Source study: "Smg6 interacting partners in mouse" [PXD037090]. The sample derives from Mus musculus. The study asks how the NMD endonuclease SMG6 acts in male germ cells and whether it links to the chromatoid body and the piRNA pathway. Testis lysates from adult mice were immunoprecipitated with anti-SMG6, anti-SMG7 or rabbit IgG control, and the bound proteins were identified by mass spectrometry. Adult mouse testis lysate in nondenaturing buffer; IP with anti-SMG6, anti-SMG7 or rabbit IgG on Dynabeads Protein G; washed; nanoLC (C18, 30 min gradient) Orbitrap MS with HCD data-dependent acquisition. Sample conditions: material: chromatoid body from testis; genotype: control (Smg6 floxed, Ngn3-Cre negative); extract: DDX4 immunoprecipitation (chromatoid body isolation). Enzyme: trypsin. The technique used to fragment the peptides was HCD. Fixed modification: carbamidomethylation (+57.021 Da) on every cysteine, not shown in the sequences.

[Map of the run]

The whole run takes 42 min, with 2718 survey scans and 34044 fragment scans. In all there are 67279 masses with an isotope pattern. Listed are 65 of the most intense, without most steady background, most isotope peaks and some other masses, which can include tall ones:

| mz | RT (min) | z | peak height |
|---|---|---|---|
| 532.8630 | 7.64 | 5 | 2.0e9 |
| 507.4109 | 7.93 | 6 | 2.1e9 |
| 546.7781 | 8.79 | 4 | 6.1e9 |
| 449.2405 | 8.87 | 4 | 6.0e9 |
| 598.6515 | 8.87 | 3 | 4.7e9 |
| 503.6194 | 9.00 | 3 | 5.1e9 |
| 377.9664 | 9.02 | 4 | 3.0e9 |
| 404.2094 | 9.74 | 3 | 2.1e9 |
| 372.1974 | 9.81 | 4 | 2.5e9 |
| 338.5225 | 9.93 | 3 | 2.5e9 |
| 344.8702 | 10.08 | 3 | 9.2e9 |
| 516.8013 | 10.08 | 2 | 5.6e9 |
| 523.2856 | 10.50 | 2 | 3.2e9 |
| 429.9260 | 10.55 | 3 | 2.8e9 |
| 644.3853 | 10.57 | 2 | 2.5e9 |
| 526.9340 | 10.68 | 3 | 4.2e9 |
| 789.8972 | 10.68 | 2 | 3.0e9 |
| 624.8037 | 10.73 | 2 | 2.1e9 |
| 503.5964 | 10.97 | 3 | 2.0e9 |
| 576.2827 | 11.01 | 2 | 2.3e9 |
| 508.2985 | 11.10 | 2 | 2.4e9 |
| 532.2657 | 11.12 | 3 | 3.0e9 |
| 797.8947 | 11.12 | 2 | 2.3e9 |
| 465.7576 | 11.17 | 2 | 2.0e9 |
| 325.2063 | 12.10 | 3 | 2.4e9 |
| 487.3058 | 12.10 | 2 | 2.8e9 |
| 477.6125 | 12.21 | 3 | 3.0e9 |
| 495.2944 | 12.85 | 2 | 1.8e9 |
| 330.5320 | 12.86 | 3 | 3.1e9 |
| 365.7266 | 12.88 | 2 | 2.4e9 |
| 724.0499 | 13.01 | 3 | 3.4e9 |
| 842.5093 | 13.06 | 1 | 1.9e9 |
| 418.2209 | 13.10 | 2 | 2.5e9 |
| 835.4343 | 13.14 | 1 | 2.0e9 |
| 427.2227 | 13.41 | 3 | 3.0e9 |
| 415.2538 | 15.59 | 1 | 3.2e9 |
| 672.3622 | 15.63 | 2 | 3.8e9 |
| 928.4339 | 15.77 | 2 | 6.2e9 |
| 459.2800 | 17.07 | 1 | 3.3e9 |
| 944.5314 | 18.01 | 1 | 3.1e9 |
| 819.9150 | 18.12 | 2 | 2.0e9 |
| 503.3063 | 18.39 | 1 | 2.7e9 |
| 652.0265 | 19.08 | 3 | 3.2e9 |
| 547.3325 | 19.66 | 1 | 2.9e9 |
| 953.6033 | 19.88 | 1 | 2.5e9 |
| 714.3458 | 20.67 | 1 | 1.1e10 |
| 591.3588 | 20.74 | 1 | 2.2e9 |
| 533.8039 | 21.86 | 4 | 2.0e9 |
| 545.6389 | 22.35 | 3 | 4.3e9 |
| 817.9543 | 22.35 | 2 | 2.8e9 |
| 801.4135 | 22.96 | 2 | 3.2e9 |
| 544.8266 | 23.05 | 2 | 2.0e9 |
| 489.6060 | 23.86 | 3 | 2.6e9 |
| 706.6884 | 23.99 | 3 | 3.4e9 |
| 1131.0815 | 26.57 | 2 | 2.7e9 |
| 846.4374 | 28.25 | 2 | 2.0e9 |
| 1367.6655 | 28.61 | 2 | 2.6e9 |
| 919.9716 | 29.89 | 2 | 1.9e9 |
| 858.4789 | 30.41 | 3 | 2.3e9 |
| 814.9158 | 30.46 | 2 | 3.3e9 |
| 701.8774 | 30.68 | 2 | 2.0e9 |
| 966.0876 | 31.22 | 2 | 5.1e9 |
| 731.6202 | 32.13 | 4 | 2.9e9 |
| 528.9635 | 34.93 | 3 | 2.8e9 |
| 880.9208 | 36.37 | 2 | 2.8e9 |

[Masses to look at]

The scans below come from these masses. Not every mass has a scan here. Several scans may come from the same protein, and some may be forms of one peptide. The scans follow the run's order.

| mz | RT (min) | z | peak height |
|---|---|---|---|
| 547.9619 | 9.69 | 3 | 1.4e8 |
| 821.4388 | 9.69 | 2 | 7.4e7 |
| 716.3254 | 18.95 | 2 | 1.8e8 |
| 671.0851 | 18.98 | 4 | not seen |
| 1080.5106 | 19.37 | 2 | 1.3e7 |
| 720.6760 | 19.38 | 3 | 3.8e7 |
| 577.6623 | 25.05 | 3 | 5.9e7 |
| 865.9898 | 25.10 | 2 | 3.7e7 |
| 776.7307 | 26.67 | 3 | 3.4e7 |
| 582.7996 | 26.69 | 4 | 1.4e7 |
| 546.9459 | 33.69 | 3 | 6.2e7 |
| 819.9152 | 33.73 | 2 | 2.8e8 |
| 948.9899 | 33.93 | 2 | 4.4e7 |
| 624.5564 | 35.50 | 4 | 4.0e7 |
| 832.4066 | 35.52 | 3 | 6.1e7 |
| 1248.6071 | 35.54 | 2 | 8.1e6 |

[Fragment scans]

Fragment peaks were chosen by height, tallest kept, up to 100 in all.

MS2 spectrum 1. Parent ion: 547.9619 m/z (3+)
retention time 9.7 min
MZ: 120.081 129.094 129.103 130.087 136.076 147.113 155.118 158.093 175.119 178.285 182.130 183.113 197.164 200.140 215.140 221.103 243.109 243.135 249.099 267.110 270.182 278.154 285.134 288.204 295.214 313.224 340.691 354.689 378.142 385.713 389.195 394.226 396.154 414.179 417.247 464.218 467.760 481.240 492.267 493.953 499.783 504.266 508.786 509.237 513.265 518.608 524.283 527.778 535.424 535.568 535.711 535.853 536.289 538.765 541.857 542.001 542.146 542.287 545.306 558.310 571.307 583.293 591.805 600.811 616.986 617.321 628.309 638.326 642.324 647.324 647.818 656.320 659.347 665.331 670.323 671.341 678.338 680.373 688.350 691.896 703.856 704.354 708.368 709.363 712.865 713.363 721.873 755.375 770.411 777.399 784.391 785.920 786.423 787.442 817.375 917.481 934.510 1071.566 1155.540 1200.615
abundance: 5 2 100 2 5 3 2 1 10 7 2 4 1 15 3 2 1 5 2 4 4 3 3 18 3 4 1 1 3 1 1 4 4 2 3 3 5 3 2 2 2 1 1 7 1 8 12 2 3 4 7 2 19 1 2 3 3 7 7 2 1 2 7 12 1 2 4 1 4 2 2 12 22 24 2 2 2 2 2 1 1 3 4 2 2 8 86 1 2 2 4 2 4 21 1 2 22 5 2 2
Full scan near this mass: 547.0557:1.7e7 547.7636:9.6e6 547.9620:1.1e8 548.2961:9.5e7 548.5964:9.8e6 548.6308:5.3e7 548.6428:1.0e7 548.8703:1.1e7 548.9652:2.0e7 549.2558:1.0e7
Identified fragments: y1+ at 175.119; y2+ at 288.204; y3+ at 417.247; y4+ at 545.306; y5+ at 659.347; y6+ at 787.442; y6++ at 394.226; y7+ at 934.510; y7++ at 467.760; y8+ at 1071.566; y8++ at 536.289; y9+ at 1200.615; y9++ at 600.811; y10++ at 665.331; y11++ at 721.873; y12++ at 785.920; y12+++ at 524.283; b2+ at 200.140; b3+ at 313.224; b5+ at 571.307; b6+ at 708.368; b6++ at 354.689; b8++ at 492.267; y1-NH3+ at 158.093; y5-NH3+ at 642.324; y6-NH3+ at 770.411; y6-NH3++ at 385.713; y7-NH3+ at 917.481; y8-NH3++ at 527.778; y9-H2O++ at 591.805; y10-H2O++ at 656.320; y11-H2O++ at 712.865; y11-NH3++ at 713.363; b2-H2O+ at 182.130; b2-NH3+ at 183.113; b3-H2O+ at 295.214; a6+ at 680.373; precursor-NH3+++ at 542.287; internal-LE-CO at 215.140; internal-NQ at 243.109; internal-LE at 243.135; internal-EH-H2O at 249.099; internal-EH at 267.110; internal-HF at 285.134; internal-EEH-H2O at 378.142; internal-EEH at 396.154; internal-EHF at 414.179; internal-LEEH at 509.237; imm. F at 120.081; y12++ isotope at 786.423
Assignment: AKLEEHFKNQELR
Match probability: 0.99
Protein: Importin-5 (Ipo5, Q8BKC5)

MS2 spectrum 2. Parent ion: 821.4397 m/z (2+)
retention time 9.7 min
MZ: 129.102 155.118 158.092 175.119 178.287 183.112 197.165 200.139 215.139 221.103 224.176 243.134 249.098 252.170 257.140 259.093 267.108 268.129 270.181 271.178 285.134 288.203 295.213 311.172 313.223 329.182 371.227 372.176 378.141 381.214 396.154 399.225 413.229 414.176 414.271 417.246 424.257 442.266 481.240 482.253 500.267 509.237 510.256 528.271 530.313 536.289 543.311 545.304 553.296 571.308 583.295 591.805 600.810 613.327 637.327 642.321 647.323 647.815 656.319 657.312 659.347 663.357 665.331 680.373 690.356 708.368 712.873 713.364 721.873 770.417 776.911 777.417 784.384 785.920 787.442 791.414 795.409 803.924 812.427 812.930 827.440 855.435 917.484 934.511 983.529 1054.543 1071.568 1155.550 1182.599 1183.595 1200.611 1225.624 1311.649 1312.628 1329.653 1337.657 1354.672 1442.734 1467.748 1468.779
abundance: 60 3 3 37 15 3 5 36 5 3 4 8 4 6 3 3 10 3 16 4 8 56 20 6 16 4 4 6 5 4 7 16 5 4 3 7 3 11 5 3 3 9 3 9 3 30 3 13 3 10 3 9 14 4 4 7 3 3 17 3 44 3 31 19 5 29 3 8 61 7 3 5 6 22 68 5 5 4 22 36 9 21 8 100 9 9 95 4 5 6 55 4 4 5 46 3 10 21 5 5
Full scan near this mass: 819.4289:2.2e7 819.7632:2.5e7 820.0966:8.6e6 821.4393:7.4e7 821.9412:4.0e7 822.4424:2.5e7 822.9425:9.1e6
Same neutral mass as scan 1, in a different charge state and at about the same time. The peaks in common include that scan's y7+, y8+, y8++, y9+, y9++, y10++, y11++ and y12++.
Identified fragments: y1+ at 175.119; y2+ at 288.203; y3+ at 417.246; y4+ at 545.304; y5+ at 659.347; y6+ at 787.442; y7+ at 934.511; y8+ at 1071.568; y8++ at 536.289; y9+ at 1200.611; y9++ at 600.810; y10+ at 1329.653; y10++ at 665.331; y11+ at 1442.734; y11++ at 721.873; y12++ at 785.920; b2+ at 200.139; b3+ at 313.223; b4+ at 442.266; b5+ at 571.308; b6+ at 708.368; b7+ at 855.435; b8+ at 983.529; b10+ at 1225.624; b11+ at 1354.672; b12+ at 1467.748; y1-NH3+ at 158.092; y2-NH3+ at 271.178; y5-NH3+ at 642.321; y6-NH3+ at 770.417; y7-NH3+ at 917.484; y8-NH3+ at 1054.543; y9-H2O+ at 1182.599; y9-NH3+ at 1183.595; y9-H2O++ at 591.805; y10-H2O+ at 1311.649; y10-NH3+ at 1312.628; y10-H2O++ at 656.319; y11-H2O++ at 712.873; y11-NH3++ at 713.364; y12-H2O++ at 776.911; b2-NH3+ at 183.112; b3-H2O+ at 295.213; b4-H2O+ at 424.257; b5-H2O+ at 553.296; b6-H2O+ at 690.356; b11-NH3+ at 1337.657; a4+ at 414.271; a5+ at 543.311; a6+ at 680.373; a7+ at 827.440; precursor-H2O++ at 812.427; precursor-NH3++ at 812.930; internal-LE-CO at 215.139; internal-LE at 243.134; internal-EH-H2O at 249.098; internal-HF-CO at 257.140; internal-EE at 259.093; internal-EH at 267.108; internal-HF at 285.134; internal-KLE at 371.227; internal-LEE at 372.176; internal-EEH-H2O at 378.141; internal-EEH at 396.154; internal-HFK at 413.229; internal-EHF at 414.176; internal-KLEE at 500.267; internal-LEEH at 509.237; y12-H2O++ isotope at 777.417
Assignment: AKLEEHFKNQELR
Match probability: 0.99
Protein: Importin-5 (Ipo5, Q8BKC5)

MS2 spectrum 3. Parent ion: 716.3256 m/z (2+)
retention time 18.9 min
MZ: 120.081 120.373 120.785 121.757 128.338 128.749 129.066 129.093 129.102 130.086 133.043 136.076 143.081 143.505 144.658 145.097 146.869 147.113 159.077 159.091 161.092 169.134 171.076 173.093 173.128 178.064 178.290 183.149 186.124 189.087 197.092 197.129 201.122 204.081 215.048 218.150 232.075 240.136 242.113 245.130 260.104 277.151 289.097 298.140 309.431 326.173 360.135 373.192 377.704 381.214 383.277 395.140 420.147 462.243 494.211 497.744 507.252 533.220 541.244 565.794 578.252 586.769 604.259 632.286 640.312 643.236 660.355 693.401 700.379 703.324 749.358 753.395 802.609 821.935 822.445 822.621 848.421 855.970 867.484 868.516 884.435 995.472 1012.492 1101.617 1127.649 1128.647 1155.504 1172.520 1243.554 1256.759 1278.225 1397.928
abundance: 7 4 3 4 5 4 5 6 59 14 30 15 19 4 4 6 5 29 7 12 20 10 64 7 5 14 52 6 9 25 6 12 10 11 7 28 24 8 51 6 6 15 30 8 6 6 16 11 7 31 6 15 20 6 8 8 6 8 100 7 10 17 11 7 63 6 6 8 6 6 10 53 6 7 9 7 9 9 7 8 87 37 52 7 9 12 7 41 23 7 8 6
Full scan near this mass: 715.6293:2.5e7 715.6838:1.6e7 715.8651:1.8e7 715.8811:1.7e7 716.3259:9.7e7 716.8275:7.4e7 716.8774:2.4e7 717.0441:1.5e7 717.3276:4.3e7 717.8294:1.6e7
Identified fragments: y1+ at 147.113; y2+ at 218.150; y3+ at 381.214; y4+ at 541.244; y5+ at 640.312; y6+ at 753.395; y7+ at 884.435; y8+ at 1012.492; y9+ at 1172.520; y9++ at 586.769; y10+ at 1243.554; b2+ at 189.087; y1-H2O+ at 129.102; y1-NH3+ at 130.086; y2-NH3+ at 201.122; y8-NH3+ at 995.472; y9-NH3+ at 1155.504; y9-NH3++ at 578.252; b2-H2O+ at 171.076; b3-H2O+ at 242.113; a2+ at 161.092; internal-TA-CO at 145.097; internal-TA at 173.093; internal-AC-CO at 204.081; internal-AC at 232.075; internal-ML at 245.130; internal-QM at 260.104; internal-CQ at 289.097; internal-ACQ at 360.135; internal-QML at 373.192; internal-CYA at 395.140; internal-CQML at 533.220; imm. C(cam) at 133.043; imm. Y at 136.076
Assignment: STACQMLVCYAK
Match probability: 0.99
Protein: Importin-5 (Ipo5, Q8BKC5)

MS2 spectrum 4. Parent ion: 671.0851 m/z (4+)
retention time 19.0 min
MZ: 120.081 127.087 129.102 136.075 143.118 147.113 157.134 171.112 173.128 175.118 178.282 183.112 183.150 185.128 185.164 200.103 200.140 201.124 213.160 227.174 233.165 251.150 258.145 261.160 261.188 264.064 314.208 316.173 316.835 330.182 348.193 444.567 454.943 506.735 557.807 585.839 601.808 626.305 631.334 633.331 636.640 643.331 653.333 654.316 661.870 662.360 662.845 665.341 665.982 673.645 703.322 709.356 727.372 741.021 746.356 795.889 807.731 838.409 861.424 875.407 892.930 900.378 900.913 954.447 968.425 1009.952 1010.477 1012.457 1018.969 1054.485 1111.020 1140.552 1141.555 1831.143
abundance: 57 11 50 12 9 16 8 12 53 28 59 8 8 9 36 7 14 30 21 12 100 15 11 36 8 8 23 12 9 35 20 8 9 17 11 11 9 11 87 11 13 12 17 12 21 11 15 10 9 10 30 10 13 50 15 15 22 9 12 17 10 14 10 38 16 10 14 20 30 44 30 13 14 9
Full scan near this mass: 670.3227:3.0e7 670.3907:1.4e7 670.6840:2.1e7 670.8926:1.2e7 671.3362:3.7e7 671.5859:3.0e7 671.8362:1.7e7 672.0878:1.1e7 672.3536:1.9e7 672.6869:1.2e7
Identified fragments: y1+ at 175.118; y5+ at 631.334; y5++ at 316.173; y6+ at 746.356; y7+ at 875.407; y8+ at 1012.457; y8++ at 506.735; y9+ at 1140.552; y11++ at 662.845; y12++ at 727.372; y13++ at 795.889; y14++ at 861.424; y16++ at 954.447; y16+++ at 636.640; y17++ at 1018.969; y18++ at 1054.485; y18+++ at 703.322; y19++ at 1111.020; y19+++ at 741.021; y21+++ at 807.731; b2+ at 261.160; b3+ at 348.193; y17-H2O++ at 1009.952; b3-H2O+ at 330.182; a2+ at 233.165; internal-IA-CO at 157.134; internal-SI-CO at 173.128; internal-SI-H2O at 183.112; internal-IA at 185.128; internal-AK at 200.140; internal-SI at 201.124; internal-II at 227.174; internal-SII at 314.208; imm. F at 120.081; y9+ isotope at 1141.555
Assignment: IFSIIAEGEMHEAIKHEDPCAKR
Match probability: 0.99
Protein: Importin-5 (Ipo5, Q8BKC5)

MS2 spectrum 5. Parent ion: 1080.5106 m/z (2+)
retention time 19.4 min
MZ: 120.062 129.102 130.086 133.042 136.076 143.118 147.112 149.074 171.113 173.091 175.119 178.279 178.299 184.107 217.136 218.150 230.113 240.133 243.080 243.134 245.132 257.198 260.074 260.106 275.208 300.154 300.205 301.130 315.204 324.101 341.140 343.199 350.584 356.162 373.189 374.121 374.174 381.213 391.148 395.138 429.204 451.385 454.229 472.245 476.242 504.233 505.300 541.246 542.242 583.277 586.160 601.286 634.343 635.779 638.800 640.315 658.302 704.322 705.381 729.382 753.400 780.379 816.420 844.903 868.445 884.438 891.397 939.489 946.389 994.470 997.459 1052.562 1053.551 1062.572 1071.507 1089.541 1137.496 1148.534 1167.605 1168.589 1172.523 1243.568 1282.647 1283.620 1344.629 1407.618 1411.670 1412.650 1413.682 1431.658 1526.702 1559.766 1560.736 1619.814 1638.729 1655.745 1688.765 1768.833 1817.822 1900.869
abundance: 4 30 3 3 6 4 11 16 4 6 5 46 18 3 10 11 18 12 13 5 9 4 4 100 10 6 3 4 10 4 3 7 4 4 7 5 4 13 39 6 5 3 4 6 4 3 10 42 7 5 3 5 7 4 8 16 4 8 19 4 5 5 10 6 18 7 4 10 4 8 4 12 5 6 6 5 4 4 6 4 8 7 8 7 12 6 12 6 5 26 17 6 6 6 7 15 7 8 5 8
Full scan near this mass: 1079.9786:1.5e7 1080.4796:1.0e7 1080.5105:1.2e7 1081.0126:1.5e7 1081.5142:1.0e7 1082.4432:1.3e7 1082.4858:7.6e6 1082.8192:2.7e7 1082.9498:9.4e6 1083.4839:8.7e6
Compared with scan 3, the neutral mass is about 728.37 Da heavier. Shared peaks include scan 3's y2+, y3+, y4+, y5+, y6+, y7+, y9+ and y10+.
Identified fragments: y1+ at 147.112; y2+ at 218.150; y3+ at 381.213; y4+ at 541.246; y5+ at 640.315; y6+ at 753.400; y7+ at 884.438; y9+ at 1172.523; y10+ at 1243.568; y11+ at 1344.629; y12+ at 1431.658; y13+ at 1559.766; y13++ at 780.379; y14+ at 1688.765; y14++ at 844.903; y15+ at 1817.822; y17++ at 994.470; b2+ at 173.091; b3+ at 230.113; b4+ at 343.199; b5+ at 472.245; b6+ at 601.286; b7+ at 729.382; b8+ at 816.420; b11+ at 1148.534; b12++ at 638.800; b13+ at 1407.618; b13++ at 704.322; y1-H2O+ at 129.102; y1-NH3+ at 130.086; b5-H2O+ at 454.229; b6-H2O+ at 583.277; a4+ at 315.204; precursor-H2O++ at 1071.507; internal-GLE at 300.154; internal-QML at 373.189; internal-CYA at 395.138; imm. Y at 136.076
Assignment: TAGLEEKSTACQMLVCYAK
Match probability: 0.99
Protein: Importin-5 (Ipo5, Q8BKC5)
Likely also present: MQMLEDEDDLAYAETEKK, charge 2, m/z 1079.98; its peaks: b2+ at 260.106; y2+ at 275.208; b3+ at 391.148; b4+ at 504.233; y4+ at 505.300; y5+ at 634.343; y6+ at 705.381; y7+ at 868.445; y9+ at 1052.562; y12+ at 1411.670; y13+ at 1526.702; y14+ at 1655.745

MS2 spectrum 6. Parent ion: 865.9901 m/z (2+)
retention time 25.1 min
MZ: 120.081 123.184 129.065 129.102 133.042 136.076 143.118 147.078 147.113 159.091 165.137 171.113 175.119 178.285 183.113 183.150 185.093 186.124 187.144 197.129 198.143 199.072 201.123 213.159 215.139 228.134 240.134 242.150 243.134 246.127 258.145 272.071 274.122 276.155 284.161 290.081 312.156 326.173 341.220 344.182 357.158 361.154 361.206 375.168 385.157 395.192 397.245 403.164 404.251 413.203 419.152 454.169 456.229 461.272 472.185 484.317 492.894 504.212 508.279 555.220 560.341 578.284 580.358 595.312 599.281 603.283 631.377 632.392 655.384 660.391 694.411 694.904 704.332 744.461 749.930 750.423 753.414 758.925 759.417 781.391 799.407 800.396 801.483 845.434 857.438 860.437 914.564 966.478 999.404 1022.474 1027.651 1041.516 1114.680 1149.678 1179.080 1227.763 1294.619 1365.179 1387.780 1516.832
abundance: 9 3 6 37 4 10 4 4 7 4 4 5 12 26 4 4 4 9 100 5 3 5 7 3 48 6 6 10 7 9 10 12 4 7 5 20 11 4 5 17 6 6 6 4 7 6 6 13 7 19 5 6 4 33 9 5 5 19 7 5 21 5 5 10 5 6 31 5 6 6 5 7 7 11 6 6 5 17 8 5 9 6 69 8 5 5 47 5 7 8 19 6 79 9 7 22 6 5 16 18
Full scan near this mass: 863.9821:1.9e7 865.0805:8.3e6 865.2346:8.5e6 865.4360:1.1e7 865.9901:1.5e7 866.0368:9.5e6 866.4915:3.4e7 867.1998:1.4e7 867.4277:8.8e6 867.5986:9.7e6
Identified fragments: y1+ at 147.113; y2+ at 276.155; y3+ at 404.251; y4+ at 461.272; y5+ at 560.341; y6+ at 631.377; y7+ at 744.461; y8+ at 801.483; y9+ at 914.564; y10+ at 1027.651; y11+ at 1114.680; y12+ at 1227.763; y14+ at 1516.832; y14++ at 758.925; b2+ at 215.139; b3+ at 344.182; b4+ at 504.212; b6+ at 704.332; y1-H2O+ at 129.102; y2-H2O+ at 258.145; b2-H2O+ at 197.129; b3-H2O+ at 326.173; b5-H2O+ at 599.281; b7-H2O+ at 799.407; a2+ at 187.144; internal-IG-CO at 143.118; internal-IG at 171.113; internal-IS-H2O at 183.113; internal-GK at 186.124; internal-IS at 201.123; internal-AVG at 228.134; internal-GLA at 242.150; internal-IE at 243.134; internal-CI-CO at 246.127; internal-EC-H2O at 272.071; internal-CI at 274.122; internal-EC at 290.081; internal-GLAV at 341.220; internal-CIS at 361.154; internal-IEC-H2O at 385.157; internal-IEC at 403.164; imm. C(cam) at 133.042
Assignment: TIECISLIGLAVGKEK
Match probability: 0.99
Protein: Importin-5 (Ipo5, Q8BKC5)

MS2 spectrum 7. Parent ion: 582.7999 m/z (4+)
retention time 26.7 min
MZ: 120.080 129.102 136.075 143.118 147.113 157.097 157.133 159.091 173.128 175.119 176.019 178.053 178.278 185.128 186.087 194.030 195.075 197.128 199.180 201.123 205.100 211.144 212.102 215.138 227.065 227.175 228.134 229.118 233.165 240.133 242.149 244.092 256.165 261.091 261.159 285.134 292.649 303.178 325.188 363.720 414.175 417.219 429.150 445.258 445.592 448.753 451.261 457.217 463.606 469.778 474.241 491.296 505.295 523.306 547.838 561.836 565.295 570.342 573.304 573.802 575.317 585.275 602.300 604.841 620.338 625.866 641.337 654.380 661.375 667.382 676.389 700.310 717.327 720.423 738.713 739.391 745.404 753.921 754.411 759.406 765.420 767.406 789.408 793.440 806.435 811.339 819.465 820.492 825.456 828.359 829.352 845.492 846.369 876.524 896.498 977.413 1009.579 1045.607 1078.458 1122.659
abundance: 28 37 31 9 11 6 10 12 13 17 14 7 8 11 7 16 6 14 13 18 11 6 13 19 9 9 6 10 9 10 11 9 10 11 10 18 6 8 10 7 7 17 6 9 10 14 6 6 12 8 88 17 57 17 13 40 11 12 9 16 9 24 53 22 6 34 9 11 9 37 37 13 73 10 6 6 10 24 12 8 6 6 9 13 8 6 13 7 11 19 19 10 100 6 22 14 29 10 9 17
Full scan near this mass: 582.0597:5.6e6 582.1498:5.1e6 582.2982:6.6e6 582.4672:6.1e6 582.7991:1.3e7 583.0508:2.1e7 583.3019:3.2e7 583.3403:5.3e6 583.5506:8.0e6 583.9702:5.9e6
Identified fragments: y1+ at 175.119; y2+ at 303.178; y3+ at 417.219; y4+ at 474.241; y5+ at 602.300; y6+ at 717.327; y7+ at 846.369; y8+ at 977.413; y9+ at 1078.458; b2+ at 285.134; b3+ at 414.175; b5+ at 641.337; b7+ at 825.456; b8+ at 896.498; b8++ at 448.753; b9+ at 1009.579; b9++ at 505.295; b10+ at 1122.659; b10++ at 561.836; b11++ at 625.866; b12++ at 676.389; b12+++ at 451.261; b14++ at 806.435; y4-NH3+ at 457.217; y5-NH3+ at 585.275; y7-H2O+ at 828.359; b12-H2O++ at 667.382; internal-IA-CO at 157.133; internal-IA at 185.128; internal-QG at 186.087; internal-LL-CO at 199.180; internal-LL at 227.175; internal-LQ at 242.149; internal-DQ at 244.092; internal-IAA at 256.165; internal-ME at 261.091; imm. F at 120.080
Assignment: FHEKVIAALLQTMEDQGNQR
Match probability: 0.99
Protein: Importin-5 (Ipo5, Q8BKC5)

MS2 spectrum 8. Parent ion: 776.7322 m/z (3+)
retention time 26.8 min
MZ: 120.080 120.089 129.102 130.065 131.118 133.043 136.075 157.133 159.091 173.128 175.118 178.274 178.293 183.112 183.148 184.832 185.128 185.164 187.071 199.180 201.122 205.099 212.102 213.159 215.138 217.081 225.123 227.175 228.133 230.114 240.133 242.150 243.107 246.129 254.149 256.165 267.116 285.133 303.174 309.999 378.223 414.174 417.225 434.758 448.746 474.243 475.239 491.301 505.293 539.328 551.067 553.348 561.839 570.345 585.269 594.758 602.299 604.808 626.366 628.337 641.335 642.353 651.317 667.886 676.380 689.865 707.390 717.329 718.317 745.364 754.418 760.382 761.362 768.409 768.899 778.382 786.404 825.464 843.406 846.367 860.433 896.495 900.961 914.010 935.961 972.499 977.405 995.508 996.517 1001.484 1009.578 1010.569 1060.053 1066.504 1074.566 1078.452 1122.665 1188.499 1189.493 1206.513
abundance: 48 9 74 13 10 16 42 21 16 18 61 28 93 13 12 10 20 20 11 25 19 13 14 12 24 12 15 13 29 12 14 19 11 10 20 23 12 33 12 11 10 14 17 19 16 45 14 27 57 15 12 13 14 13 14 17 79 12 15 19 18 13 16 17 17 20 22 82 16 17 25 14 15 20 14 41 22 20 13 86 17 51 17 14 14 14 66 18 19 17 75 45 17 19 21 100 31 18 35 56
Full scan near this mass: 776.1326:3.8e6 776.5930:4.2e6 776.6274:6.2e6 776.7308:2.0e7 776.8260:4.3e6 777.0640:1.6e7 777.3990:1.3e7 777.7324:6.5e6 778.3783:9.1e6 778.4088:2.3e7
The same neutral mass as scan 7, in a different charge state and at about the same time. The peaks in common include scan 7's y2+, y3+, y4+, y5+, y6+, y7+, y8+ and y9+.
Identified fragments: y1+ at 175.118; y2+ at 303.174; y3+ at 417.225; y4+ at 474.243; y5+ at 602.299; y6+ at 717.329; y7+ at 846.367; y8+ at 977.405; y9+ at 1078.452; y10+ at 1206.513; b2+ at 285.133; b3+ at 414.174; b5+ at 641.335; b6+ at 754.418; b7+ at 825.464; b8+ at 896.495; b8++ at 448.746; b9+ at 1009.578; b9++ at 505.293; b10+ at 1122.665; b10++ at 561.839; b12++ at 676.380; y5-NH3+ at 585.269; y10-H2O+ at 1188.499; y10-NH3+ at 1189.493; y10-H2O++ at 594.758; b12-NH3++ at 667.886; internal-IA-CO at 157.133; internal-IA at 185.128; internal-VI-CO at 185.164; internal-LL-CO at 199.180; internal-QT-H2O at 212.102; internal-VI at 213.159; internal-LL at 227.175; internal-QT at 230.114; internal-LQ at 242.150; internal-NQ at 243.107; internal-IAA at 256.165; imm. F at 120.080
Assignment: FHEKVIAALLQTMEDQGNQR
Match probability: 0.99
Protein: Importin-5 (Ipo5, Q8BKC5)

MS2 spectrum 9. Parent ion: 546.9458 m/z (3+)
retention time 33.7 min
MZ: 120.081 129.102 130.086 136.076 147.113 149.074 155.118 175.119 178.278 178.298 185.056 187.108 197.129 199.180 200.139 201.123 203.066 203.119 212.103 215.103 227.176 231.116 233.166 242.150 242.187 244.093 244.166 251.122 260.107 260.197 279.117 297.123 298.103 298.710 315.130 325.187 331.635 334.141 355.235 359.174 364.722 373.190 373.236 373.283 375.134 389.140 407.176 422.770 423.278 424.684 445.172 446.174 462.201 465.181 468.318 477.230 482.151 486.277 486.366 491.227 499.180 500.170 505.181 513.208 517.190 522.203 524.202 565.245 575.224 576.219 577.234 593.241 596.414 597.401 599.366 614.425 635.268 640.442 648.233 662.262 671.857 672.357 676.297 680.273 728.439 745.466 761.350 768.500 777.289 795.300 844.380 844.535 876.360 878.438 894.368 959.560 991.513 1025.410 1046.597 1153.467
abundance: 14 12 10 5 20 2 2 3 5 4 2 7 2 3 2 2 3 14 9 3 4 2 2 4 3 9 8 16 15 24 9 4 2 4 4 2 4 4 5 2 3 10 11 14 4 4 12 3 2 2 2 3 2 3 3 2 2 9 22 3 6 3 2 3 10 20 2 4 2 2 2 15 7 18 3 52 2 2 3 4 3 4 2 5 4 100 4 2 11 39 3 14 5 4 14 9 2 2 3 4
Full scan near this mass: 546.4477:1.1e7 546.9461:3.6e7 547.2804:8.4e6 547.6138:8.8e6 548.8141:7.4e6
Identified fragments: y1+ at 147.113; y2+ at 260.197; y3+ at 373.283; y4+ at 486.366; y5+ at 614.425; y6+ at 745.466; y6++ at 373.236; y7+ at 844.535; y7++ at 422.770; y8+ at 959.560; y9+ at 1046.597; b2+ at 279.117; b3+ at 407.176; b4+ at 522.203; b5+ at 593.241; b6+ at 680.273; b7+ at 795.300; b8+ at 894.368; b9+ at 1025.410; b10+ at 1153.467; y1-H2O+ at 129.102; y1-NH3+ at 130.086; y2-H2O+ at 242.187; y5-NH3+ at 597.401; y6-NH3+ at 728.439; y6-NH3++ at 364.722; y12-H2O++ at 671.857; b4-NH3+ at 505.181; b5-H2O+ at 575.224; b5-NH3+ at 576.219; b6-H2O+ at 662.262; b7-H2O+ at 777.289; b8-H2O+ at 876.360; a2+ at 251.122; a5+ at 565.245; internal-SD-H2O at 185.056; internal-DV-CO at 187.108; internal-LL-CO at 199.180; internal-SD at 203.066; internal-DV at 215.103; internal-LL at 227.176; internal-VM at 231.116; internal-QL at 242.150; internal-QD at 244.093; internal-MQ at 260.107; internal-QDA at 315.130; internal-QLL at 355.235; internal-VMQ at 359.174; internal-MQL at 373.190; internal-MQD at 375.134; internal-MQDA at 446.174; internal-QLLL at 468.318; internal-MQLL at 486.277; imm. F at 120.081; y12-H2O++ isotope at 672.357
Assignment: FMQDASDVMQLLLK
Match probability: 0.99
Protein: Importin-5 (Ipo5, Q8BKC5)

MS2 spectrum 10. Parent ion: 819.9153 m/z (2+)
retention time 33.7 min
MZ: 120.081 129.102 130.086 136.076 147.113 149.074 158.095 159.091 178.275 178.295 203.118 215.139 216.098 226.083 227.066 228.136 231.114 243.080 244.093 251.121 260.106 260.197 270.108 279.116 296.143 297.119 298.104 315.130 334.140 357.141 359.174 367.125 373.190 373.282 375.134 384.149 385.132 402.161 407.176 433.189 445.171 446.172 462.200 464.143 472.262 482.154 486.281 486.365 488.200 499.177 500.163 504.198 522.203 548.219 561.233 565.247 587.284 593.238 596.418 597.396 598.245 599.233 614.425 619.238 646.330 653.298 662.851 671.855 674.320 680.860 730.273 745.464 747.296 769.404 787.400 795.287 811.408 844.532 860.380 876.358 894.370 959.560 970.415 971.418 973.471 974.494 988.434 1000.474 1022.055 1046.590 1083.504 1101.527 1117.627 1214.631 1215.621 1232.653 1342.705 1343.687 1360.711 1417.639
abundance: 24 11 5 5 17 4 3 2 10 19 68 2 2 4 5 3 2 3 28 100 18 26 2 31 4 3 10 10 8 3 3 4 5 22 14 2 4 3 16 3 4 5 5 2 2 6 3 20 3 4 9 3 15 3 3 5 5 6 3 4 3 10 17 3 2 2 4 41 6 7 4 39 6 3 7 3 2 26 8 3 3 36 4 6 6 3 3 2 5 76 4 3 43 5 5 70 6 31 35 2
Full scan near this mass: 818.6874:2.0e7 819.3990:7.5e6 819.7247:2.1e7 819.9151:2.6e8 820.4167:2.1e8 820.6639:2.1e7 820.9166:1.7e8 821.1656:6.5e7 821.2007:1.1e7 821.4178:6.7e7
Same neutral mass as scan 9, in a different charge state and at about the same time. The peaks in common include that scan's y2+, y3+, y4+, y5+, y6+, y7+, y8+ and y9+.
Identified fragments: y1+ at 147.113; y2+ at 260.197; y3+ at 373.282; y4+ at 486.365; y5+ at 614.425; y6+ at 745.464; y7+ at 844.532; y8+ at 959.560; y9+ at 1046.590; y10+ at 1117.627; y11+ at 1232.653; y12+ at 1360.711; y12++ at 680.860; b2+ at 279.116; b3+ at 407.176; b4+ at 522.203; b5+ at 593.238; b8+ at 894.370; y1-H2O+ at 129.102; y1-NH3+ at 130.086; y5-NH3+ at 597.396; y11-H2O+ at 1214.631; y11-NH3+ at 1215.621; y12-H2O+ at 1342.705; y12-NH3+ at 1343.687; y12-H2O++ at 671.855; b4-H2O+ at 504.198; b8-H2O+ at 876.358; a2+ at 251.121; a5+ at 565.247; precursor-NH3++ at 811.408; internal-QD-CO at 216.098; internal-QD at 244.093; internal-MQ at 260.106; internal-QDA at 315.130; internal-VMQ at 359.174; internal-MQL at 373.190; internal-MQD at 375.134; internal-QDAS at 402.161; internal-MQDA at 446.172; internal-VMQL at 472.262; imm. F at 120.081
Assignment: FMQDASDVMQLLLK
Match probability: 0.99
Protein: Importin-5 (Ipo5, Q8BKC5)

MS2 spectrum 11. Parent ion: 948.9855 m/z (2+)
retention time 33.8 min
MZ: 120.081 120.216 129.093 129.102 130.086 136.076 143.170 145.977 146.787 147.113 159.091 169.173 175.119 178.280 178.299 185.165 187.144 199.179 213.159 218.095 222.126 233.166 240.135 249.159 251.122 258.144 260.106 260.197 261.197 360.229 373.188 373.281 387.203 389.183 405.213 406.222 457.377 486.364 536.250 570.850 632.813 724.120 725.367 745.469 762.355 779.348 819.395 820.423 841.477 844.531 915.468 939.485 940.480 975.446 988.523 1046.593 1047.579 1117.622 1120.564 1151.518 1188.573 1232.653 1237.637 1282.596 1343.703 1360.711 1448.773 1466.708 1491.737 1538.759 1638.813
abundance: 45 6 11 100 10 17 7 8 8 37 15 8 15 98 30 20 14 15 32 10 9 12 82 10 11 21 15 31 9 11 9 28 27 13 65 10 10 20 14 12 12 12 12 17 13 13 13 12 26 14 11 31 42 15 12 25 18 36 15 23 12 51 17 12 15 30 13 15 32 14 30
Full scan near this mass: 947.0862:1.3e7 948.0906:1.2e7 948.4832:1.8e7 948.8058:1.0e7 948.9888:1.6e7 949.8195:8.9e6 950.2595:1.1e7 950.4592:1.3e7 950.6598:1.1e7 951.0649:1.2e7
Identified fragments: y1+ at 147.113; y2+ at 260.197; y3+ at 373.281; y4+ at 486.364; y6+ at 745.469; y7+ at 844.531; y9+ at 1046.593; y10+ at 1117.622; y11+ at 1232.653; y12+ at 1360.711; y13+ at 1491.737; y14+ at 1638.813; b2+ at 258.144; b3+ at 405.213; b4+ at 536.250; b6+ at 779.348; b10+ at 1151.518; b13++ at 762.355; y1-H2O+ at 129.102; y1-NH3+ at 130.086; y12-NH3+ at 1343.703; b2-H2O+ at 240.135; b3-H2O+ at 387.203; precursor-H2O++ at 939.485; internal-MQ at 260.106; internal-MQL at 373.188; imm. F at 120.081
Assignment: EKFMQDASDVMQLLLK via the M+1 peak
Match probability: 0.99
Protein: Importin-5 (Ipo5, Q8BKC5)

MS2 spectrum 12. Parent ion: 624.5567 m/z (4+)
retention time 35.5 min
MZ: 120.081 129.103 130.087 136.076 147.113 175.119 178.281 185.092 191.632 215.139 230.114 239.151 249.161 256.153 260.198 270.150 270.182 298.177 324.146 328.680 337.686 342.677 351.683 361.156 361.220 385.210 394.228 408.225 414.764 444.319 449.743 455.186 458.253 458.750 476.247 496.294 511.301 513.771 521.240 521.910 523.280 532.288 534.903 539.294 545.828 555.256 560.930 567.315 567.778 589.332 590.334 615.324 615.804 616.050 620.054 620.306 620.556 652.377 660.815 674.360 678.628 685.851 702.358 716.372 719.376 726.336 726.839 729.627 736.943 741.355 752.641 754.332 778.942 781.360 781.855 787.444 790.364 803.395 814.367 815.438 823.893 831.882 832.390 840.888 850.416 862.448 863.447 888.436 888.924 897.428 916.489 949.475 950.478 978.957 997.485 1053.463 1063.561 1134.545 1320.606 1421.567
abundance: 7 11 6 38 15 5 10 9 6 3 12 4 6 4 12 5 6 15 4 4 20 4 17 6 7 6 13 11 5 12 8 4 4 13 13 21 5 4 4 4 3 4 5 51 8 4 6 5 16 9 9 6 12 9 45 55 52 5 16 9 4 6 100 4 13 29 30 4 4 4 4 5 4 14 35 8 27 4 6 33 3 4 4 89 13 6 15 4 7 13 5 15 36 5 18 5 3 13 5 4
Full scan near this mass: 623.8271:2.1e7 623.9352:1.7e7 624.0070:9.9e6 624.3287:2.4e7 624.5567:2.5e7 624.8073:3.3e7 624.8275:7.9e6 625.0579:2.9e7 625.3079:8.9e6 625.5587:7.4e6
Identified fragments: y1+ at 147.113; y2+ at 260.198; y4+ at 444.319; y6+ at 719.376; y7+ at 850.416; y8+ at 997.485; y9+ at 1134.545; y9++ at 567.778; y10++ at 660.815; y11++ at 726.336; y12++ at 790.364; y13++ at 840.888; y13+++ at 560.930; y14++ at 897.428; y15++ at 978.957; b5+ at 539.294; b5++ at 270.150; b6+ at 702.358; b6++ at 351.683; b7+ at 815.438; b7++ at 408.225; b8+ at 916.489; b8++ at 458.750; b14++ at 888.924; y1-H2O+ at 129.103; y1-NH3+ at 130.087; y12-H2O++ at 781.360; y12-NH3++ at 781.855; y13-H2O++ at 831.882; b2-NH3+ at 239.151; b2-NH3++ at 120.081; b6-H2O++ at 342.677; b8-H2O++ at 449.743; b9-H2O++ at 513.771; b12-NH3++ at 741.355; b17-NH3++ at 1053.463; a5+ at 511.301; a6+ at 674.360; a7+ at 787.444; precursor-H2O++++ at 620.054; precursor-NH3++++ at 620.306; internal-LT at 215.139; internal-TQ at 230.114; internal-WH at 324.146; internal-TQM at 361.156; internal-MWH at 455.186; imm. Y at 136.076; precursor-NH3++++ isotope at 620.556; y11++ isotope at 726.839; y13-H2O++ isotope at 832.390
Assignment: VRGPEYLTQMWHFMCDALIK
Match probability: 0.99
Protein: Importin-5 (Ipo5, Q8BKC5)

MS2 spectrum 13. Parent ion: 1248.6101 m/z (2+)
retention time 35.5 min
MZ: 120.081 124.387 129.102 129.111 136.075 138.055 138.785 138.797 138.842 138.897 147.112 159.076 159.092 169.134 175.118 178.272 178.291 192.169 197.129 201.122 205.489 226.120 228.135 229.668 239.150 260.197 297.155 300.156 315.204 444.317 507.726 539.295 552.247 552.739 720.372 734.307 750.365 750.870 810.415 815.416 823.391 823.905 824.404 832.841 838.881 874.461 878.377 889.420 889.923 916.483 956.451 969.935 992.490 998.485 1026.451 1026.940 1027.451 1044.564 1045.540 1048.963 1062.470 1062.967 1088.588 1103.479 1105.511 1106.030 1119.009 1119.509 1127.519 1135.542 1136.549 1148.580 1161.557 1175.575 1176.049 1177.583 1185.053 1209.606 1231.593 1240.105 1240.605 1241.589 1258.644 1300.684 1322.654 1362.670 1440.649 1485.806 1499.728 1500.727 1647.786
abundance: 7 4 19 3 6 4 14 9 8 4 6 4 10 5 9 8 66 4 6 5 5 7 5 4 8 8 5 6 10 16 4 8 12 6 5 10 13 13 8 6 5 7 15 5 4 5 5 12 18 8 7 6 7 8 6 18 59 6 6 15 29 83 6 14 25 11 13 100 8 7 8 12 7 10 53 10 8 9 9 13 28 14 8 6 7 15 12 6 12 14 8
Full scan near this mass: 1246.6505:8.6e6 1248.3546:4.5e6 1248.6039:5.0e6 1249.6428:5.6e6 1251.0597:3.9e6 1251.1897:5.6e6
Against scan 12, this peptide measures about 1.01 Da heavier. Shared peaks include scan 12's b5+, b8+, y1+, y2+ and y4+. Moved by the same mass, divided by the ion's charge: scan 12's b14++ to 889.420.
Identified fragments: y1+ at 147.112; y2+ at 260.197; y4+ at 444.317; b5+ at 539.295; b8+ at 916.483; b9+ at 1045.540; b11+ at 1362.670; b12+ at 1499.728; b12++ at 750.365; b13++ at 823.905; b14++ at 889.420; b16++ at 1026.940; b17++ at 1062.470; b18++ at 1119.009; b19++ at 1175.575; y1-H2O+ at 129.102; b2-NH3+ at 239.150; precursor-NH3++ at 1240.105; imm. F at 120.081; imm. Y at 136.075; imm. W at 159.092; b12++ isotope at 750.870; b14++ isotope at 889.923; precursor-NH3++ isotope at 1240.605; b12+ isotope at 1500.727
Assignment: VRGPEYLTQ[+0.9840]MWHFMCDALIK
Match probability: 0.75
Protein: Importin-5 (Ipo5, Q8BKC5), if the peptide is right

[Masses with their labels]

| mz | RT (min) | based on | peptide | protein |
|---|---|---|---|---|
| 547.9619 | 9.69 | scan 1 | AKLEEHFKNQELR | Ipo5 |
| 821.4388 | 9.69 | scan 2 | AKLEEHFKNQELR | Ipo5 |
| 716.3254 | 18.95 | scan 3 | STACQMLVCYAK | Ipo5 |
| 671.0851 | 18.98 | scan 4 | IFSIIAEGEMHEAIKHEDPCAKR | Ipo5 |
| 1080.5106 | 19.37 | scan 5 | TAGLEEKSTACQMLVCYAK | Ipo5 |
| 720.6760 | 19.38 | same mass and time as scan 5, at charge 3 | TAGLEEKSTACQMLVCYAK | Ipo5 |
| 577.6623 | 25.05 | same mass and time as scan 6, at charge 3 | TIECISLIGLAVGKEK | Ipo5 |
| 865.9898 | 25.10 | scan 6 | TIECISLIGLAVGKEK | Ipo5 |
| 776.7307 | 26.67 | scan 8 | FHEKVIAALLQTMEDQGNQR | Ipo5 |
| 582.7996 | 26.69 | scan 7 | FHEKVIAALLQTMEDQGNQR | Ipo5 |
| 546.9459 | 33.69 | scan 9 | FMQDASDVMQLLLK | Ipo5 |
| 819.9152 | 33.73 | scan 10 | FMQDASDVMQLLLK | Ipo5 |
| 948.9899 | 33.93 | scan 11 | EKFMQDASDVMQLLLK via the M+1 peak | Ipo5 |
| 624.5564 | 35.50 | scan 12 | VRGPEYLTQMWHFMCDALIK | Ipo5 |
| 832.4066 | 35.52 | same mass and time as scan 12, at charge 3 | VRGPEYLTQMWHFMCDALIK | Ipo5 |
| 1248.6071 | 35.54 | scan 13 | VRGPEYLTQ[+0.9840]MWHFMCDALIK (uncertain) | Ipo5, if the peptide is right |

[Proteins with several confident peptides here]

- Scans 1, 2, 3, 4, 5, 6, 7, 8, 9, 10, 11 and 12: 9 peptides of Importin-5 (Ipo5, Q8BKC5). These scans cover residues 438-457, 557-586, 672-690, 736-755, 799-811 and 1038-1060 of its 1097 residues. Scan 13 may belong here too.